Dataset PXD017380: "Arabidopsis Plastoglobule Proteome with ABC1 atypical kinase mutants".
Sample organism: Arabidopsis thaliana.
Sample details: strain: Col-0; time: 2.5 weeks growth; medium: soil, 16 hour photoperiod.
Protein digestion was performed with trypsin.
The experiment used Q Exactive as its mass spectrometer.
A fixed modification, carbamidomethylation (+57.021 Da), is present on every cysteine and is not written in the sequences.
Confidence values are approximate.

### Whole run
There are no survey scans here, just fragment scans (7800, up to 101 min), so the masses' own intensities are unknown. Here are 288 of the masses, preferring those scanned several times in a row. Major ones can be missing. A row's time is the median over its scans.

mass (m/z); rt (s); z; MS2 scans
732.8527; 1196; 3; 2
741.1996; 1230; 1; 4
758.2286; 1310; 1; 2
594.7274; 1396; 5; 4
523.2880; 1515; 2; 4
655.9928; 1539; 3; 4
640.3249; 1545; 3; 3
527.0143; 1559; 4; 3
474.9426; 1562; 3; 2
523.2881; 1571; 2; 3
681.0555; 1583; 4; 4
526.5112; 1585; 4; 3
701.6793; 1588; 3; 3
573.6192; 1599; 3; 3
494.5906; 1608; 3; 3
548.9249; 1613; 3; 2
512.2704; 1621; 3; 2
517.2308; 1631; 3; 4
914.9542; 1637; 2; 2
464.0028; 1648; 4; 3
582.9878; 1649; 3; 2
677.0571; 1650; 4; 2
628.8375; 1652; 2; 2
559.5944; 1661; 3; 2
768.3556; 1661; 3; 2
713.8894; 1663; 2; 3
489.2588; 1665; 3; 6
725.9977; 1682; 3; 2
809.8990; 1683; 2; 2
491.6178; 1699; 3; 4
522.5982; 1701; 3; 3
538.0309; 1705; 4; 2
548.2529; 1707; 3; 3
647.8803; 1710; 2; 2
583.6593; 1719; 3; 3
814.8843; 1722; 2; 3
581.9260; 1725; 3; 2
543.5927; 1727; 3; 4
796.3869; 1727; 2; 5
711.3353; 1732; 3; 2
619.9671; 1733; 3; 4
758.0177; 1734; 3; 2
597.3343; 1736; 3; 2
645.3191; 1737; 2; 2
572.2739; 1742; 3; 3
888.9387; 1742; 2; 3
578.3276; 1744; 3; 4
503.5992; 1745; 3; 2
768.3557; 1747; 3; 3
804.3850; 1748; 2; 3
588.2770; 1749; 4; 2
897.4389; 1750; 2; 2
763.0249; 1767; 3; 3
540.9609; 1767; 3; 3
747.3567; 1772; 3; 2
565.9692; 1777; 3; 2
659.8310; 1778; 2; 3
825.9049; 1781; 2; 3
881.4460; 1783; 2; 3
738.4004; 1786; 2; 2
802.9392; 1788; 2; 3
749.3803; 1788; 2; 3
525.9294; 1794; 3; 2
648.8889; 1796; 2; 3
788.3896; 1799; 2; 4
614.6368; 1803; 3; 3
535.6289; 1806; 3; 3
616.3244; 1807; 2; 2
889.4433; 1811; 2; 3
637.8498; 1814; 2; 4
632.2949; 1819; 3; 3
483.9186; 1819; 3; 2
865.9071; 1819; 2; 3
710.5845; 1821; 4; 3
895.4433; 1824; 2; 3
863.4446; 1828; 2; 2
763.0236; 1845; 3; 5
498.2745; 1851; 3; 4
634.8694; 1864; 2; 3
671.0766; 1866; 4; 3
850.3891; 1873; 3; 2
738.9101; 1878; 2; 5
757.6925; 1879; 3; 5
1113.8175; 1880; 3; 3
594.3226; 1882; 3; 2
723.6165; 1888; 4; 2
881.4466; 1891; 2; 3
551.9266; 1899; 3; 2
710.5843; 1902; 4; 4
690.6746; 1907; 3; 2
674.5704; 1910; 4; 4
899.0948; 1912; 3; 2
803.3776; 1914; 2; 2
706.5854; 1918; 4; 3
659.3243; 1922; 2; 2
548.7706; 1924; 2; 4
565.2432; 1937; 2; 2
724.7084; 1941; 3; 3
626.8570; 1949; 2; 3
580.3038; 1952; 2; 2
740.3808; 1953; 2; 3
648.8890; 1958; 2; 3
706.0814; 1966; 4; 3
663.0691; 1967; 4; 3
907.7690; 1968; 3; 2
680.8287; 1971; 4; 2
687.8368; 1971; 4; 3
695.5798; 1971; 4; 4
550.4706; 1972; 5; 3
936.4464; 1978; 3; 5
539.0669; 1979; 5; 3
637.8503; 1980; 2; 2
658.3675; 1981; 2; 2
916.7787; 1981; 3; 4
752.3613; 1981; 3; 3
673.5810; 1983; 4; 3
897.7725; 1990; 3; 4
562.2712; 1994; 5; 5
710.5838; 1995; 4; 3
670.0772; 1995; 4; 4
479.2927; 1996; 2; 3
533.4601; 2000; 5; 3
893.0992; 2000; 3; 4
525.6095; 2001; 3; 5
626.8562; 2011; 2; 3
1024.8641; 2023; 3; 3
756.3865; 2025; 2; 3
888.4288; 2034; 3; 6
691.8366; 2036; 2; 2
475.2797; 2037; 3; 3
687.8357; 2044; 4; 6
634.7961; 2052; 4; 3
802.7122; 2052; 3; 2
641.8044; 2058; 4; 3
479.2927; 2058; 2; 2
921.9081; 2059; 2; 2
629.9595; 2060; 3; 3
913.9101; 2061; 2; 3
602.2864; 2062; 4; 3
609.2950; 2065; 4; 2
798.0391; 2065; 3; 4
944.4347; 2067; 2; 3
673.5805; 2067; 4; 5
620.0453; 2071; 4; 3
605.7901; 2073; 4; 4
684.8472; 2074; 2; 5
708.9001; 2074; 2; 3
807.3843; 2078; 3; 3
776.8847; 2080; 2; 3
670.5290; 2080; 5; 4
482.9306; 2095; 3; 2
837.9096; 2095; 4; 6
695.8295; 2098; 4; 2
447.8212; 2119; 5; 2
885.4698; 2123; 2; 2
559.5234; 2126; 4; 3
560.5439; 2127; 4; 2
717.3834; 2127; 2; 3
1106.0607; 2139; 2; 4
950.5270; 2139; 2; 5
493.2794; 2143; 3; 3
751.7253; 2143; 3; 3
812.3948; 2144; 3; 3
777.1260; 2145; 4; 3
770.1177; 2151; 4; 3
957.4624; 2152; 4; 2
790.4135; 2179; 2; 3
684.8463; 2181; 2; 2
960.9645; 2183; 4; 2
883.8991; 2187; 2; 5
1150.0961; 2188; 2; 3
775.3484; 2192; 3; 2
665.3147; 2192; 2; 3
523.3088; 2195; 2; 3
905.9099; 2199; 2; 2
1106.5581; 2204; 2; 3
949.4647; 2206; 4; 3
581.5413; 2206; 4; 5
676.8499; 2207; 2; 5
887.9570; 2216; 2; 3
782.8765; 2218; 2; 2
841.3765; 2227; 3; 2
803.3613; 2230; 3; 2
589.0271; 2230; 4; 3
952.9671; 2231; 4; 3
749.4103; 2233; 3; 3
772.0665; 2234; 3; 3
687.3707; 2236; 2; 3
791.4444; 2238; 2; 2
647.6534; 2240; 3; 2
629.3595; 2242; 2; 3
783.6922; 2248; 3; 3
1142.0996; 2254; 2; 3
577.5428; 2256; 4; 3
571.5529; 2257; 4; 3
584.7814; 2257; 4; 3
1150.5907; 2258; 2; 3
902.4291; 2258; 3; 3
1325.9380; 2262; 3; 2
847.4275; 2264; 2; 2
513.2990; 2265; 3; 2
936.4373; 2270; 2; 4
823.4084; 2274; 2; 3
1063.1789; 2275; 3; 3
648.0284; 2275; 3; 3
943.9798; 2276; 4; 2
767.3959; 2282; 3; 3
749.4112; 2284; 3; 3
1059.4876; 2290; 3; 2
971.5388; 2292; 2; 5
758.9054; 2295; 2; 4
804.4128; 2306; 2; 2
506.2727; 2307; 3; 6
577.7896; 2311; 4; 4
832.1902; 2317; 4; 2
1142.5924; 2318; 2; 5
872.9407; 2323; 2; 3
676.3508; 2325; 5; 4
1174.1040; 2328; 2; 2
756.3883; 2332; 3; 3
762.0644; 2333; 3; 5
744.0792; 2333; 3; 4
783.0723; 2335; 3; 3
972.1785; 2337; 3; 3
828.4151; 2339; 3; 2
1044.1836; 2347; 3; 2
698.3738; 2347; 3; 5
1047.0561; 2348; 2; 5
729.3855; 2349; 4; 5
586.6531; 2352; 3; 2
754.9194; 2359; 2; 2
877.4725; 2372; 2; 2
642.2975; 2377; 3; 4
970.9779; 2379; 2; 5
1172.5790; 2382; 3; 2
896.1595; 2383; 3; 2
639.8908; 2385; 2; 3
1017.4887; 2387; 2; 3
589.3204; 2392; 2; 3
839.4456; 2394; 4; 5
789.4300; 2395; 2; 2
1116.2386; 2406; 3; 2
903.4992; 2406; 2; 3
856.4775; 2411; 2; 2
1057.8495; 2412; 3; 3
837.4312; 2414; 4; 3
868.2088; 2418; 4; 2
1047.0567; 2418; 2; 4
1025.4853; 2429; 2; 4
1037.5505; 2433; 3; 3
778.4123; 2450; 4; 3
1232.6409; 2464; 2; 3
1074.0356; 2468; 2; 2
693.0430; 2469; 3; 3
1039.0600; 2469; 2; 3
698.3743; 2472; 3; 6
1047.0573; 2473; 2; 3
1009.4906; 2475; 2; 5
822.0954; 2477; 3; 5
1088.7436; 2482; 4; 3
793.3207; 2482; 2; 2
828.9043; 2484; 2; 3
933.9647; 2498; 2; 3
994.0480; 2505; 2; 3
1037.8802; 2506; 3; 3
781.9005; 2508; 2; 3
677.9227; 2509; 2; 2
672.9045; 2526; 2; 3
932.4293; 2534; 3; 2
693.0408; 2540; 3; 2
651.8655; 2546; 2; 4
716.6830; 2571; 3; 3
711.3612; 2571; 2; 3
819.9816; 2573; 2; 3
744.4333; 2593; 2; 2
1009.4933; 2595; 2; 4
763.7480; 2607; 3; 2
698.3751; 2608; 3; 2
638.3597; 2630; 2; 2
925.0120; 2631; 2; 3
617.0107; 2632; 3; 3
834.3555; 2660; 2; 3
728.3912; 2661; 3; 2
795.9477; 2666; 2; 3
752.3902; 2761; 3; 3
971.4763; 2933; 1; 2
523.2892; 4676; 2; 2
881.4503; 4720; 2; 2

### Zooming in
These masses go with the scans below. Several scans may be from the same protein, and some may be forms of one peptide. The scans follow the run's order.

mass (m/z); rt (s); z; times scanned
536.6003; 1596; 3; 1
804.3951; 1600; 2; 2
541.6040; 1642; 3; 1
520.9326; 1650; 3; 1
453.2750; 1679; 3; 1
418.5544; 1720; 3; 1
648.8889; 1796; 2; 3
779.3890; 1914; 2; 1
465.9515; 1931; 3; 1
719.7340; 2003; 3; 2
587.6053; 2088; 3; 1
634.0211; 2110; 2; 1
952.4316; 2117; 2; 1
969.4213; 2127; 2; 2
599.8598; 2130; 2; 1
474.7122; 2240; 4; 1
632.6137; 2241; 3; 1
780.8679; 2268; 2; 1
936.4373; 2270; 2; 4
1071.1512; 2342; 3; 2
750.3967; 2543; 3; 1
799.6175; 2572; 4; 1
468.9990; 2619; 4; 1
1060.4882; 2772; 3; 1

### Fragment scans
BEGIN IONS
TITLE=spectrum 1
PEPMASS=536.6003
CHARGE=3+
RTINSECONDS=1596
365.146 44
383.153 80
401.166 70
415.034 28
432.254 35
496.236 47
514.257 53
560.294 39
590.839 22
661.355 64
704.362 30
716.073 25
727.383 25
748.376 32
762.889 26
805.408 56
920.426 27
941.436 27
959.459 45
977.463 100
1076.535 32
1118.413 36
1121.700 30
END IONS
Peaks accounted for:
560.29: y5
661.36: y6 +T
748.38: y7 +S
805.41: y8 +G
920.43: y9 +D
977.46: y10 +G
1076.54: y11 +V
959.46: y10-H2O
401.17: b4-H2O
514.26: b5-H2O
What it could be:
1. ETSTIVGDGSTQDAVK [90%]

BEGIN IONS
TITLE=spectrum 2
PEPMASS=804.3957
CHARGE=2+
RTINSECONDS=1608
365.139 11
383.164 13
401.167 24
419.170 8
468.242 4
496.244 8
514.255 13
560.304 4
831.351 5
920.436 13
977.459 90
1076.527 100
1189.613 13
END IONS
The same neutral mass as scan 1, at another charge and at about the same time. Shared peaks include scan 1's y5, y9, y10 and y11.
Peaks accounted for:
560.30: y5
920.44: y9
977.46: y10 +G
1076.53: y11 +V
1189.61: y12 +I
401.17: b4-H2O
514.26: b5-H2O
What it could be:
1. ETSTIVGDGSTQDAVK [90%]

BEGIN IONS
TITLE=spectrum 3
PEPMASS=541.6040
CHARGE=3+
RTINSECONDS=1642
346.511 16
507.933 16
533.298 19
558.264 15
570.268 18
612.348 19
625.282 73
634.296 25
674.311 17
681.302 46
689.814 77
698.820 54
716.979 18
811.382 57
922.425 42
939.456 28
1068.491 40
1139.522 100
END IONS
Peaks accounted for:
533.30: y4
811.38: y6 +DY
939.46: y7 +Q
1068.49: y8 +E
1139.52: y9 +A
570.27: y9²⁺
634.30: y10²⁺ +Q
698.82: y11²⁺ +E
922.43: y7-NH3
625.28: y10-H2O²⁺
689.81: y11-H2O²⁺
What it could be:
1. LIEQAEQDYEKEK [99%]

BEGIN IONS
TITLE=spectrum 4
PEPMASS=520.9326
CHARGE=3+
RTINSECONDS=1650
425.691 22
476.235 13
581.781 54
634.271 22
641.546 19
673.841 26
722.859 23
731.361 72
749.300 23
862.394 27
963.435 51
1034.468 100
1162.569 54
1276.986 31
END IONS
Peaks accounted for:
634.27: y5
749.30: y6 +D
862.39: y7 +L
963.44: y8 +T
1034.47: y9 +A
1162.57: y10 +K
581.78: y10²⁺
673.84: y12²⁺ +AI
731.36: y13²⁺ +D
What it could be:
1. VDAIKATLDNDEEK [99%]

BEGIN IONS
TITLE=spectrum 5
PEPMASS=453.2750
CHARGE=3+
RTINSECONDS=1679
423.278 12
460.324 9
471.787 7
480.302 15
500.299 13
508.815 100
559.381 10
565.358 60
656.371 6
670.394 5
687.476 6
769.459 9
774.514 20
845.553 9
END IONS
Peaks accounted for:
460.32: y4
559.38: y5 +V
687.48: y6 +K
774.51: y7 +S
845.55: y8 +A
423.28: y8²⁺
480.30: y9²⁺ +N
508.82: y10²⁺ +G
565.36: y11²⁺ +L
471.79: y9-NH3²⁺
500.30: y10-NH3²⁺
What it could be:
1. EVLGNASKVVLTK [99%]

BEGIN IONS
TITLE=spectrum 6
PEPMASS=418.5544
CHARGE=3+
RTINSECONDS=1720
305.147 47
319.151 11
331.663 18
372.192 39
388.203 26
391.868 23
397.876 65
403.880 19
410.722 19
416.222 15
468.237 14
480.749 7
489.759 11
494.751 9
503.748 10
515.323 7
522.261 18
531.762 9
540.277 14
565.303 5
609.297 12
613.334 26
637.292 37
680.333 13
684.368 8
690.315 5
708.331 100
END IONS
Peaks accounted for:
522.26: b4
637.29: b5 +D
319.15: b5²⁺
708.33: b6 +A
468.24: b8²⁺ +LN
503.75: b9²⁺ +A
416.22: y4-NH3
690.32: b6-H2O
494.75: b9-H2O²⁺
609.30: a5
680.33: a6
What it could be:
1. LRVEDALNATK, carrying an aluminium ion in place of three protons (+23.958 Da) at an undetermined site [90%]

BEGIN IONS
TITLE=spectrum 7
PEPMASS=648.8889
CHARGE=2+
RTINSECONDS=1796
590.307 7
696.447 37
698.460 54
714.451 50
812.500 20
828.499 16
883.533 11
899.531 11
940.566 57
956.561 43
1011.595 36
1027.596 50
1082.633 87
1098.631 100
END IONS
Peaks accounted for:
714.45: y6
828.50: y7 +N
899.53: y8 +A
956.56: y9 +G
1027.60: y10 +A
1098.63: y11 +A
696.45: y6-H2O
What it could be:
1. VVAAGANP[Oxidation]VLITR [60%]
2. something unlisted [40%]

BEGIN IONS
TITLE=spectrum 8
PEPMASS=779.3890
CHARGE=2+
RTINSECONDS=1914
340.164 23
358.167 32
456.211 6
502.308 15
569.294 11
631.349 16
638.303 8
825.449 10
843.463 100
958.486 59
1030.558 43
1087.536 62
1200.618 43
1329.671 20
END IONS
Peaks accounted for:
502.31: y5
631.35: y6 +E
843.46: y8 +P[Oxidation]V
958.49: y9 +D
1087.54: y10 +E
1200.62: y11 +L
1329.67: y12 +E
358.17: b3 +EVE
825.45: y8-H2O
456.21: internal P[Oxidation]VEN
What it could be:
1. EVELEDP[Oxidation]VENIGAK [75%]
2. something unlisted [25%]

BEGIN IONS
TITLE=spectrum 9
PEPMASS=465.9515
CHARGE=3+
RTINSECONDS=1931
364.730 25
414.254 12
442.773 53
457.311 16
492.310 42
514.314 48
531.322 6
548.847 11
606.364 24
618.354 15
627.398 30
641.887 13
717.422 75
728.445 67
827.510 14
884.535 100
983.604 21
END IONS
Peaks accounted for:
514.31: y5
627.40: y6 +L
728.45: y7 +T
364.73: y7²⁺
827.51: y8 +V
884.54: y9 +G
442.77: y9²⁺
983.60: y10 +V
492.31: y10²⁺
548.85: y11²⁺ +L
606.36: y12²⁺ +D
641.89: y13²⁺ +A
What it could be:
1. LADLVGVTLGPKGR [99%]

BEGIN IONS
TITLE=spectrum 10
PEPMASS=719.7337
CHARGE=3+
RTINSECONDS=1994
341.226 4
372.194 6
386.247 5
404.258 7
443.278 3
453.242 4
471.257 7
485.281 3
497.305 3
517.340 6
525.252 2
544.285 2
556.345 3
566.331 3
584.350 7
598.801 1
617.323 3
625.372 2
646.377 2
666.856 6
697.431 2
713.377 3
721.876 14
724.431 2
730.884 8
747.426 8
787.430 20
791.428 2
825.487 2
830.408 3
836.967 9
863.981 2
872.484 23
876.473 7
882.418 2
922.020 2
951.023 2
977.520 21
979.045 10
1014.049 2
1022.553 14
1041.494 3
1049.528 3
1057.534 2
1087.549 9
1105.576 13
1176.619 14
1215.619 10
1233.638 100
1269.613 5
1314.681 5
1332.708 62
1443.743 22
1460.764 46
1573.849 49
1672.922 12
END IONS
Peaks accounted for:
404.26: y3 +KEK
517.34: y4 +L
646.38: y5 +E
747.43: y6 +T
876.47: y7 +E
977.52: y8 +T
1105.58: y9 +Q
1176.62: y10 +A
1233.64: y11 +G
617.32: y11²⁺
1332.71: y12 +V
666.86: y12²⁺
1460.76: y13 +Q
730.88: y13²⁺
1573.85: y14 +I
787.43: y14²⁺
1672.92: y15 +V
836.97: y15²⁺
872.48: y16²⁺ +A
922.02: y17²⁺ +V
979.05: y19²⁺ +GG
1022.55: y20²⁺ +S
485.28: b6
584.35: b7 +V
697.43: b8 +I
825.49: b9 +Q
386.25: y3-H2O
544.29: y9-H2O²⁺
1215.62: y11-H2O
1314.68: y12-H2O
1443.74: y13-NH3
721.88: y13-H2O²⁺
863.98: y16-NH3²⁺
1014.05: y20-NH3²⁺
566.33: b7-H2O
556.35: a7
What it could be:
1. LSGGVAVIQVGAQTETELKEK [99%]

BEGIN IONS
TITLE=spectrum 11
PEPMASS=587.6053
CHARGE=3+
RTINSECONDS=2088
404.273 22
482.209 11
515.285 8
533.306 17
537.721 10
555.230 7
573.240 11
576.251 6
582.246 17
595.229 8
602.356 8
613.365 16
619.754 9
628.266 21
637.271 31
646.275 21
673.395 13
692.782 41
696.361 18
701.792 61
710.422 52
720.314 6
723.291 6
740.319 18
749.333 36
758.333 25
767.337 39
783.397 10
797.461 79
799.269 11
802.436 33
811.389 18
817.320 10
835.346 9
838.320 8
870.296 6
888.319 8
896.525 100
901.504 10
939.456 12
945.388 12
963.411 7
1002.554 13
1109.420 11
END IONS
Peaks accounted for:
533.31: y4
696.36: y5 +Y
835.35: y6 +D[Cation:Al]
963.41: y7 +Q
482.21: y7²⁺
582.25: y9²⁺ +AE
646.28: y10²⁺ +Q
767.34: y12²⁺ +IE
515.29: y4-H2O
817.32: y6-H2O
945.39: y7-H2O
537.72: y8-H2O²⁺
573.24: y9-H2O²⁺
637.27: y10-H2O²⁺
701.79: y11-H2O²⁺
758.33: y12-H2O²⁺
What it could be:
1. NLIEQAEQDYEKEK and an aluminium ion in place of three protons (+23.958 Da), position not fixed by the fragments [40%]
2. something unlisted [60%]

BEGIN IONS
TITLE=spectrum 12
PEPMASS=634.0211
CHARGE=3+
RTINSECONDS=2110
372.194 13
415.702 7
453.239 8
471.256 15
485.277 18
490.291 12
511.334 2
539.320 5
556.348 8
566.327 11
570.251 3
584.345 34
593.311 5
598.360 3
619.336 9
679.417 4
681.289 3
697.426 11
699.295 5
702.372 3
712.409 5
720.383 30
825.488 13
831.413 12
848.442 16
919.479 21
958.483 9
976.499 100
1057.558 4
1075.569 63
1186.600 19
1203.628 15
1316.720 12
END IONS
Relative to scan 10, this peptide measures about 257.14 Da lighter. The peaks in common include scan 10's b6, b7, b8 and b9. Moved by the same mass: that scan's y6 to 490.29 (y4 here), y7 to 619.34 (y5 here), y8 to 720.38 (y6 here), y9 to 848.44 (y7 here), y10 to 919.48 (y8 here).
Peaks accounted for:
490.29: y4
619.34: y5 +E
720.38: y6 +T
848.44: y7 +Q
919.48: y8 +A
976.50: y9 +G
1075.57: y10 +V
1203.63: y11 +Q
1316.72: y12 +I
485.28: b6
584.35: b7 +V
697.43: b8 +I
825.49: b9 +Q
702.37: y6-H2O
831.41: y7-NH3
958.48: y9-H2O
1057.56: y10-H2O
1186.60: y11-NH3
593.31: y11-H2O²⁺
679.42: b8-H2O
556.35: a7
What it could be:
1. LSGGVAVIQVGAQTETELK [99%]

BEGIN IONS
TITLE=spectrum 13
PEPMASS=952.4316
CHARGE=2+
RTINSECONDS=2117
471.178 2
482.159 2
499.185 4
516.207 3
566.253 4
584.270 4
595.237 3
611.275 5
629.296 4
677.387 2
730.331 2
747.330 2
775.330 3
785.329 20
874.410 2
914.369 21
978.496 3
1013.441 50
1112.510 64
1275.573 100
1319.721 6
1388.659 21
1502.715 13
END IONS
Peaks accounted for:
785.33: y6
914.37: y7 +E
1013.44: y8 +V
1112.51: y9 +V
1275.57: y10 +Y
1388.66: y11 +L
1502.72: y12 +N
516.21: b5
629.30: b6 +L
499.19: b5-NH3
611.28: b6-H2O
775.33: b7-NH3
What it could be:
1. SAENNLYVVEGM[Dioxidation]QFDR [35%]
2. something unlisted [65%]

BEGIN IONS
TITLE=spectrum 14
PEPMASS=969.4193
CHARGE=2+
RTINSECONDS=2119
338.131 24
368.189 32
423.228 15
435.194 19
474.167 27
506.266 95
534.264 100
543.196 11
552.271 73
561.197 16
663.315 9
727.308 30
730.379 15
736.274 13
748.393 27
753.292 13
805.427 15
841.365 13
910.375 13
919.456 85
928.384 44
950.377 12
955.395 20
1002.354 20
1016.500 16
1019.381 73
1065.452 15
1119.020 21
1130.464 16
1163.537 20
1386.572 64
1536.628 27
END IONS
Peaks accounted for:
1019.38: y9
1386.57: y13
552.27: b5
748.39: b7 +PV
919.46: b9 +GN
1016.50: b10 +P
1163.54: b11 +M[Oxidation]
1002.35: y9-NH3
338.13: b3-H2O
435.19: b4-H2O
534.26: b5-H2O
730.38: b7-H2O
423.23: internal PEPV
474.17: internal NPM[Oxidation]D
561.20: internal PM[Oxidation]DNS
What it could be:
1. EPEPVPVGNPM[Oxidation]DNSGYGY [90%]

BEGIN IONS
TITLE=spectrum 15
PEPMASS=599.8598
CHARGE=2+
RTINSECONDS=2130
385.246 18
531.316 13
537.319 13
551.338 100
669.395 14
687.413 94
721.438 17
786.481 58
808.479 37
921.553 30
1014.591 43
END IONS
Peaks accounted for:
531.32: y5
687.41: y7 +GV
786.48: y8 +V
1014.59: y10 +DL
669.40: y7-H2O
921.55: b10-H2O
What it could be:
1. LADLVGVTLGP[Oxidation]K [35%]
2. something unlisted [65%]

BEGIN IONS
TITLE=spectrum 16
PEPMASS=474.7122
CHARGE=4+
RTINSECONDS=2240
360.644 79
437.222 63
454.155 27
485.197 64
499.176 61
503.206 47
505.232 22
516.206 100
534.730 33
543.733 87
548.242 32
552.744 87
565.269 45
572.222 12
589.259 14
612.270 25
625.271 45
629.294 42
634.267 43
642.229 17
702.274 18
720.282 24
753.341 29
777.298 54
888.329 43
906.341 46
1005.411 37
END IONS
Peaks accounted for: no assignments
What it could be: none found

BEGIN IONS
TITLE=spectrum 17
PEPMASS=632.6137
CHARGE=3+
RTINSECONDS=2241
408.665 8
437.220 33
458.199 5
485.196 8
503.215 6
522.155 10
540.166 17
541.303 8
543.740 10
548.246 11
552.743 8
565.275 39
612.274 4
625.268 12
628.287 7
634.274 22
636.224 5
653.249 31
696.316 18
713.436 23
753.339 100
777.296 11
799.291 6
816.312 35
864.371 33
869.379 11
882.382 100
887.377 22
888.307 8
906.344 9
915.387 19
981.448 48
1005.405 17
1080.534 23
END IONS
Peaks accounted for:
437.22: y3 +FDR
565.28: y4 +Q
696.32: y5 +M
753.34: y6 +G
882.38: y7 +E
981.45: y8 +V
869.38: y14²⁺
540.17: b5
653.25: b6 +L
816.31: b7 +Y
915.39: b8 +V
548.25: y4-NH3
864.37: y7-H2O
522.16: b5-H2O
636.22: b6-NH3
799.29: b7-NH3
What it could be:
1. SAENNLYVVEGMQFDR plus an aluminium ion in place of three protons (+23.958 Da), site not determined [90%]

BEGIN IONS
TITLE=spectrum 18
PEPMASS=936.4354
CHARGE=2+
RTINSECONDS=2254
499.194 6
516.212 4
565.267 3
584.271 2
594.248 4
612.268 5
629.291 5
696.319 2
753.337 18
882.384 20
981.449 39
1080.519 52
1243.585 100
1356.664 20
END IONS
Relative to scan 17, the neutral mass is about 23.96 Da lighter. Recurring here: scan 17's y4, y5, y6, y7 and y8. Moved by the same mass: that scan's b5 to 516.21, b6 to 629.29.
Peaks accounted for:
565.27: y4
696.32: y5 +M
753.34: y6 +G
882.38: y7 +E
981.45: y8 +V
1080.52: y9 +V
1243.59: y10 +Y
1356.66: y11 +L
516.21: b5
629.29: b6 +L
612.27: b6-NH3
What it could be:
1. SAENNLYVVEGMQFDR [99%]

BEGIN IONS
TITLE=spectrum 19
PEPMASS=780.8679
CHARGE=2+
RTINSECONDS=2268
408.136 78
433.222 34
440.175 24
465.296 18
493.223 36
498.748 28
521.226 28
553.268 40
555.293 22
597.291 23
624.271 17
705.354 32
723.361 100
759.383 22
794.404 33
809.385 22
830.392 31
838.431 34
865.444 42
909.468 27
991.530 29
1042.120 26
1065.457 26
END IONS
Peaks accounted for:
597.29: y5
838.43: y8 +AGI
909.47: y9 +A
408.14: b3 +YED
521.23: b4 +L
What it could be:
1. YEDLMAAGIIDPTK + an aluminium ion in place of three protons (+23.958 Da) (site open) [40%]
2. something unlisted [60%]

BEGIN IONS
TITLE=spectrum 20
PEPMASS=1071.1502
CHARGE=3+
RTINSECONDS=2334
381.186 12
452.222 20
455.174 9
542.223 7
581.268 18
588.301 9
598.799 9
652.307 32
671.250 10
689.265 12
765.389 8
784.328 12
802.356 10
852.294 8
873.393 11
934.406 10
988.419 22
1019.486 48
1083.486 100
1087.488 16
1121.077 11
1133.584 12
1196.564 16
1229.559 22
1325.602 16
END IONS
Peaks accounted for:
381.19: y3 +M[Oxidation]SK
452.22: y4 +A
581.27: y5 +E
652.31: y6 +A
765.39: y7 +I
1083.49: y10 +GNM[Oxidation]
1196.56: y11 +I
598.80: y11²⁺
1325.60: y12 +E
689.27: b6
802.36: b7 +L
873.39: b8 +A
988.42: b9 +D
1087.49: b10 +V
1229.56: b12 +AA
588.30: y6-CH4SO
1019.49: y10-CH4SO
455.17: b4-H2O
542.22: b5-H2O
671.25: b6-H2O
784.33: b7-H2O
What it could be:
1. EVEDSELADVAAVSAGNNDEIGNM[Oxidation]IAEAM[Oxidation]SK [90%]

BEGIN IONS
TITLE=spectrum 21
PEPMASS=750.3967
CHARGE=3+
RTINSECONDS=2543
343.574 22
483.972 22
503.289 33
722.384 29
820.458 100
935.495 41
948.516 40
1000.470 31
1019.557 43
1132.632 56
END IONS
Peaks accounted for:
503.29: y5
820.46: y8 +GFI
948.52: y9 +Q
1019.56: y10 +A
1132.63: y11 +L
1000.47: b11-H2O
What it could be:
1. DLAGDGTTTSVVLAQGFIAEGVK [60%]
2. something unlisted [40%]

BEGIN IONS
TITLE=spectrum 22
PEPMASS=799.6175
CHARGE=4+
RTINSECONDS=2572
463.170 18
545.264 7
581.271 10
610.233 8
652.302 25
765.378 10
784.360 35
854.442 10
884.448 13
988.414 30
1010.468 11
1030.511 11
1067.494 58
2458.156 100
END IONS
Against scan 20, the neutral mass is about 15.99 Da lighter. Recurring here: that scan's b9, y5, y6 and y7. Shifted by that mass: that scan's y10 to 1067.49.
Peaks accounted for:
581.27: y5
652.30: y6 +A
765.38: y7 +I
1010.47: y9 +NM
1067.49: y10 +G
988.41: b9
What it could be:
1. EVEDSELADVAAVSAGNNDEIGNMIAEAM[Oxidation]SK [60%]
2. something unlisted [40%]

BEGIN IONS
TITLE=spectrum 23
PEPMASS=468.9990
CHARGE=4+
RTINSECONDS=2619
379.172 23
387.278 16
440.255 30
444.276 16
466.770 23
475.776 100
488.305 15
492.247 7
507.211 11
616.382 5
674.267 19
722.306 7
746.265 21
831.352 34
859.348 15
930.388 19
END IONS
Peaks accounted for:
387.28: y3 +VIR
616.38: y6 +GAT
492.25: b4
746.27: b6 +D[Cation:Al]D
859.35: b7 +I
930.39: b8 +A
831.35: a7
What it could be:
1. SQYLDDIAILTGATVIR, carrying an aluminium ion in place of three protons (+23.958 Da) at an undetermined site [40%]
2. something unlisted [60%]

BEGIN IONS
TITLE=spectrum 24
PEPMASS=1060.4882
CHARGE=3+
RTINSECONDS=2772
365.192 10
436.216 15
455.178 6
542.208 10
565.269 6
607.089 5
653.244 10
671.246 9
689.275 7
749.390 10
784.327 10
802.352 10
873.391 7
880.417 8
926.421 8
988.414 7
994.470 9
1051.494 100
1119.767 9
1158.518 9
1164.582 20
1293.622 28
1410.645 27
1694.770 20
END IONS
Relative to scan 20, the neutral mass is about 31.99 Da lighter. Shared peaks include scan 20's b6, b7, b8 and b9. Moved by the same mass: scan 20's y10 to 1051.49, y11 to 1164.58, y12 to 1293.62.
Peaks accounted for:
365.19: y3 +MSK
565.27: y5 +EA
749.39: y7 +IA
880.42: y8 +M
994.47: y9 +N
1051.49: y10 +G
1164.58: y11 +I
1293.62: y12 +E
926.42: y18²⁺
689.28: b6
802.35: b7 +L
873.39: b8 +A
988.41: b9 +D
1158.52: b11 +VA
455.18: b4-H2O
542.21: b5-H2O
671.25: b6-H2O
784.33: b7-H2O
What it could be:
1. EVEDSELADVAAVSAGNNDEIGNMIAEAMSK [99%]

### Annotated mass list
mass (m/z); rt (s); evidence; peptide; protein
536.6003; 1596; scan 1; ETSTIVGDGSTQDAVK; CPN60B1
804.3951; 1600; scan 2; ETSTIVGDGSTQDAVK; CPN60B1
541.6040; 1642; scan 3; LIEQAEQDYEKEK; CPN60B1 (or a close relative)
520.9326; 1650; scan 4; VDAIKATLDNDEEK; CPN60B1
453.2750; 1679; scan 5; EVLGNASKVVLTK; CPN60B1 (or a close relative)
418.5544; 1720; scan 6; LRVEDALNATK with an aluminium ion in place of three protons (+23.958 Da); the site is not settled; CPN60B1 (or a close relative)
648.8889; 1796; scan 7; VVAAGANP[Oxidation]VLITR (uncertain); CPN60B1 (or a close relative), if the peptide is right
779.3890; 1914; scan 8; EVELEDP[Oxidation]VENIGAK (uncertain); CPN60B1 (or a close relative), if the peptide is right
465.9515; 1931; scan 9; LADLVGVTLGPKGR; CPN60B1 (or a close relative)
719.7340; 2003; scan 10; LSGGVAVIQVGAQTETELKEK; CPN60B1 (or a close relative)
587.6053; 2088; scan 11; NLIEQAEQDYEKEK, carrying an aluminium ion in place of three protons (+23.958 Da) at an undetermined site (only a guess); CPN60B1 (or a close relative), if the peptide is right
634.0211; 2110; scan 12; LSGGVAVIQVGAQTETELK; CPN60B1 (or a close relative)
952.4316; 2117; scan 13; SAENNLYVVEGM[Dioxidation]QFDR (only a guess); CPN60B1 (or a close relative), if the peptide is right
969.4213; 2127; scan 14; EPEPVPVGNPM[Oxidation]DNSGYGY; CPN60B1
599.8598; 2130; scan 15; LADLVGVTLGP[Oxidation]K (only a guess); CPN60B1 (or a close relative), if the peptide is right
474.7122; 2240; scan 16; no label; -
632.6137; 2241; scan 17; SAENNLYVVEGMQFDR + an aluminium ion in place of three protons (+23.958 Da) (site open); CPN60B1 (or a close relative)
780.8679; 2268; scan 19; YEDLMAAGIIDPTK, carrying an aluminium ion in place of three protons (+23.958 Da) at an undetermined site (only a guess); CPN60B1 (or a close relative), if the peptide is right
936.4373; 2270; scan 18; SAENNLYVVEGMQFDR; CPN60B1 (or a close relative)
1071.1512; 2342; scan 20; EVEDSELADVAAVSAGNNDEIGNM[Oxidation]IAEAM[Oxidation]SK; CPN60B1
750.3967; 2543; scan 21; DLAGDGTTTSVVLAQGFIAEGVK (uncertain); CPN60B1 (or a close relative), if the peptide is right
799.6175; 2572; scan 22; EVEDSELADVAAVSAGNNDEIGNMIAEAM[Oxidation]SK (uncertain); CPN60B1, if the peptide is right
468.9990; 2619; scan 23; SQYLDDIAILTGATVIR and an aluminium ion in place of three protons (+23.958 Da), position not fixed by the fragments (only a guess); CPN60B1 (or a close relative), if the peptide is right
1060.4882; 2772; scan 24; EVEDSELADVAAVSAGNNDEIGNMIAEAMSK; CPN60B1

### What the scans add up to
- Scans 1, 2, 3, 4, 5, 6, 9, 10, 12, 14, 17, 18, 20 and 24: 11 peptides of Chaperonin 60 subunit beta 1, chloroplastic (CPN60B1, P21240). These scans cover residues 78-91, 192-222, 236-251, 369-397, 406-418, 426-446, 448-458, 480-493 and 583-600 of its 600 residues. 7 of the peptides could also come from a close relative. Scans 7, 8, 11, 13, 15, 19, 21, 22 and 23 may belong here too.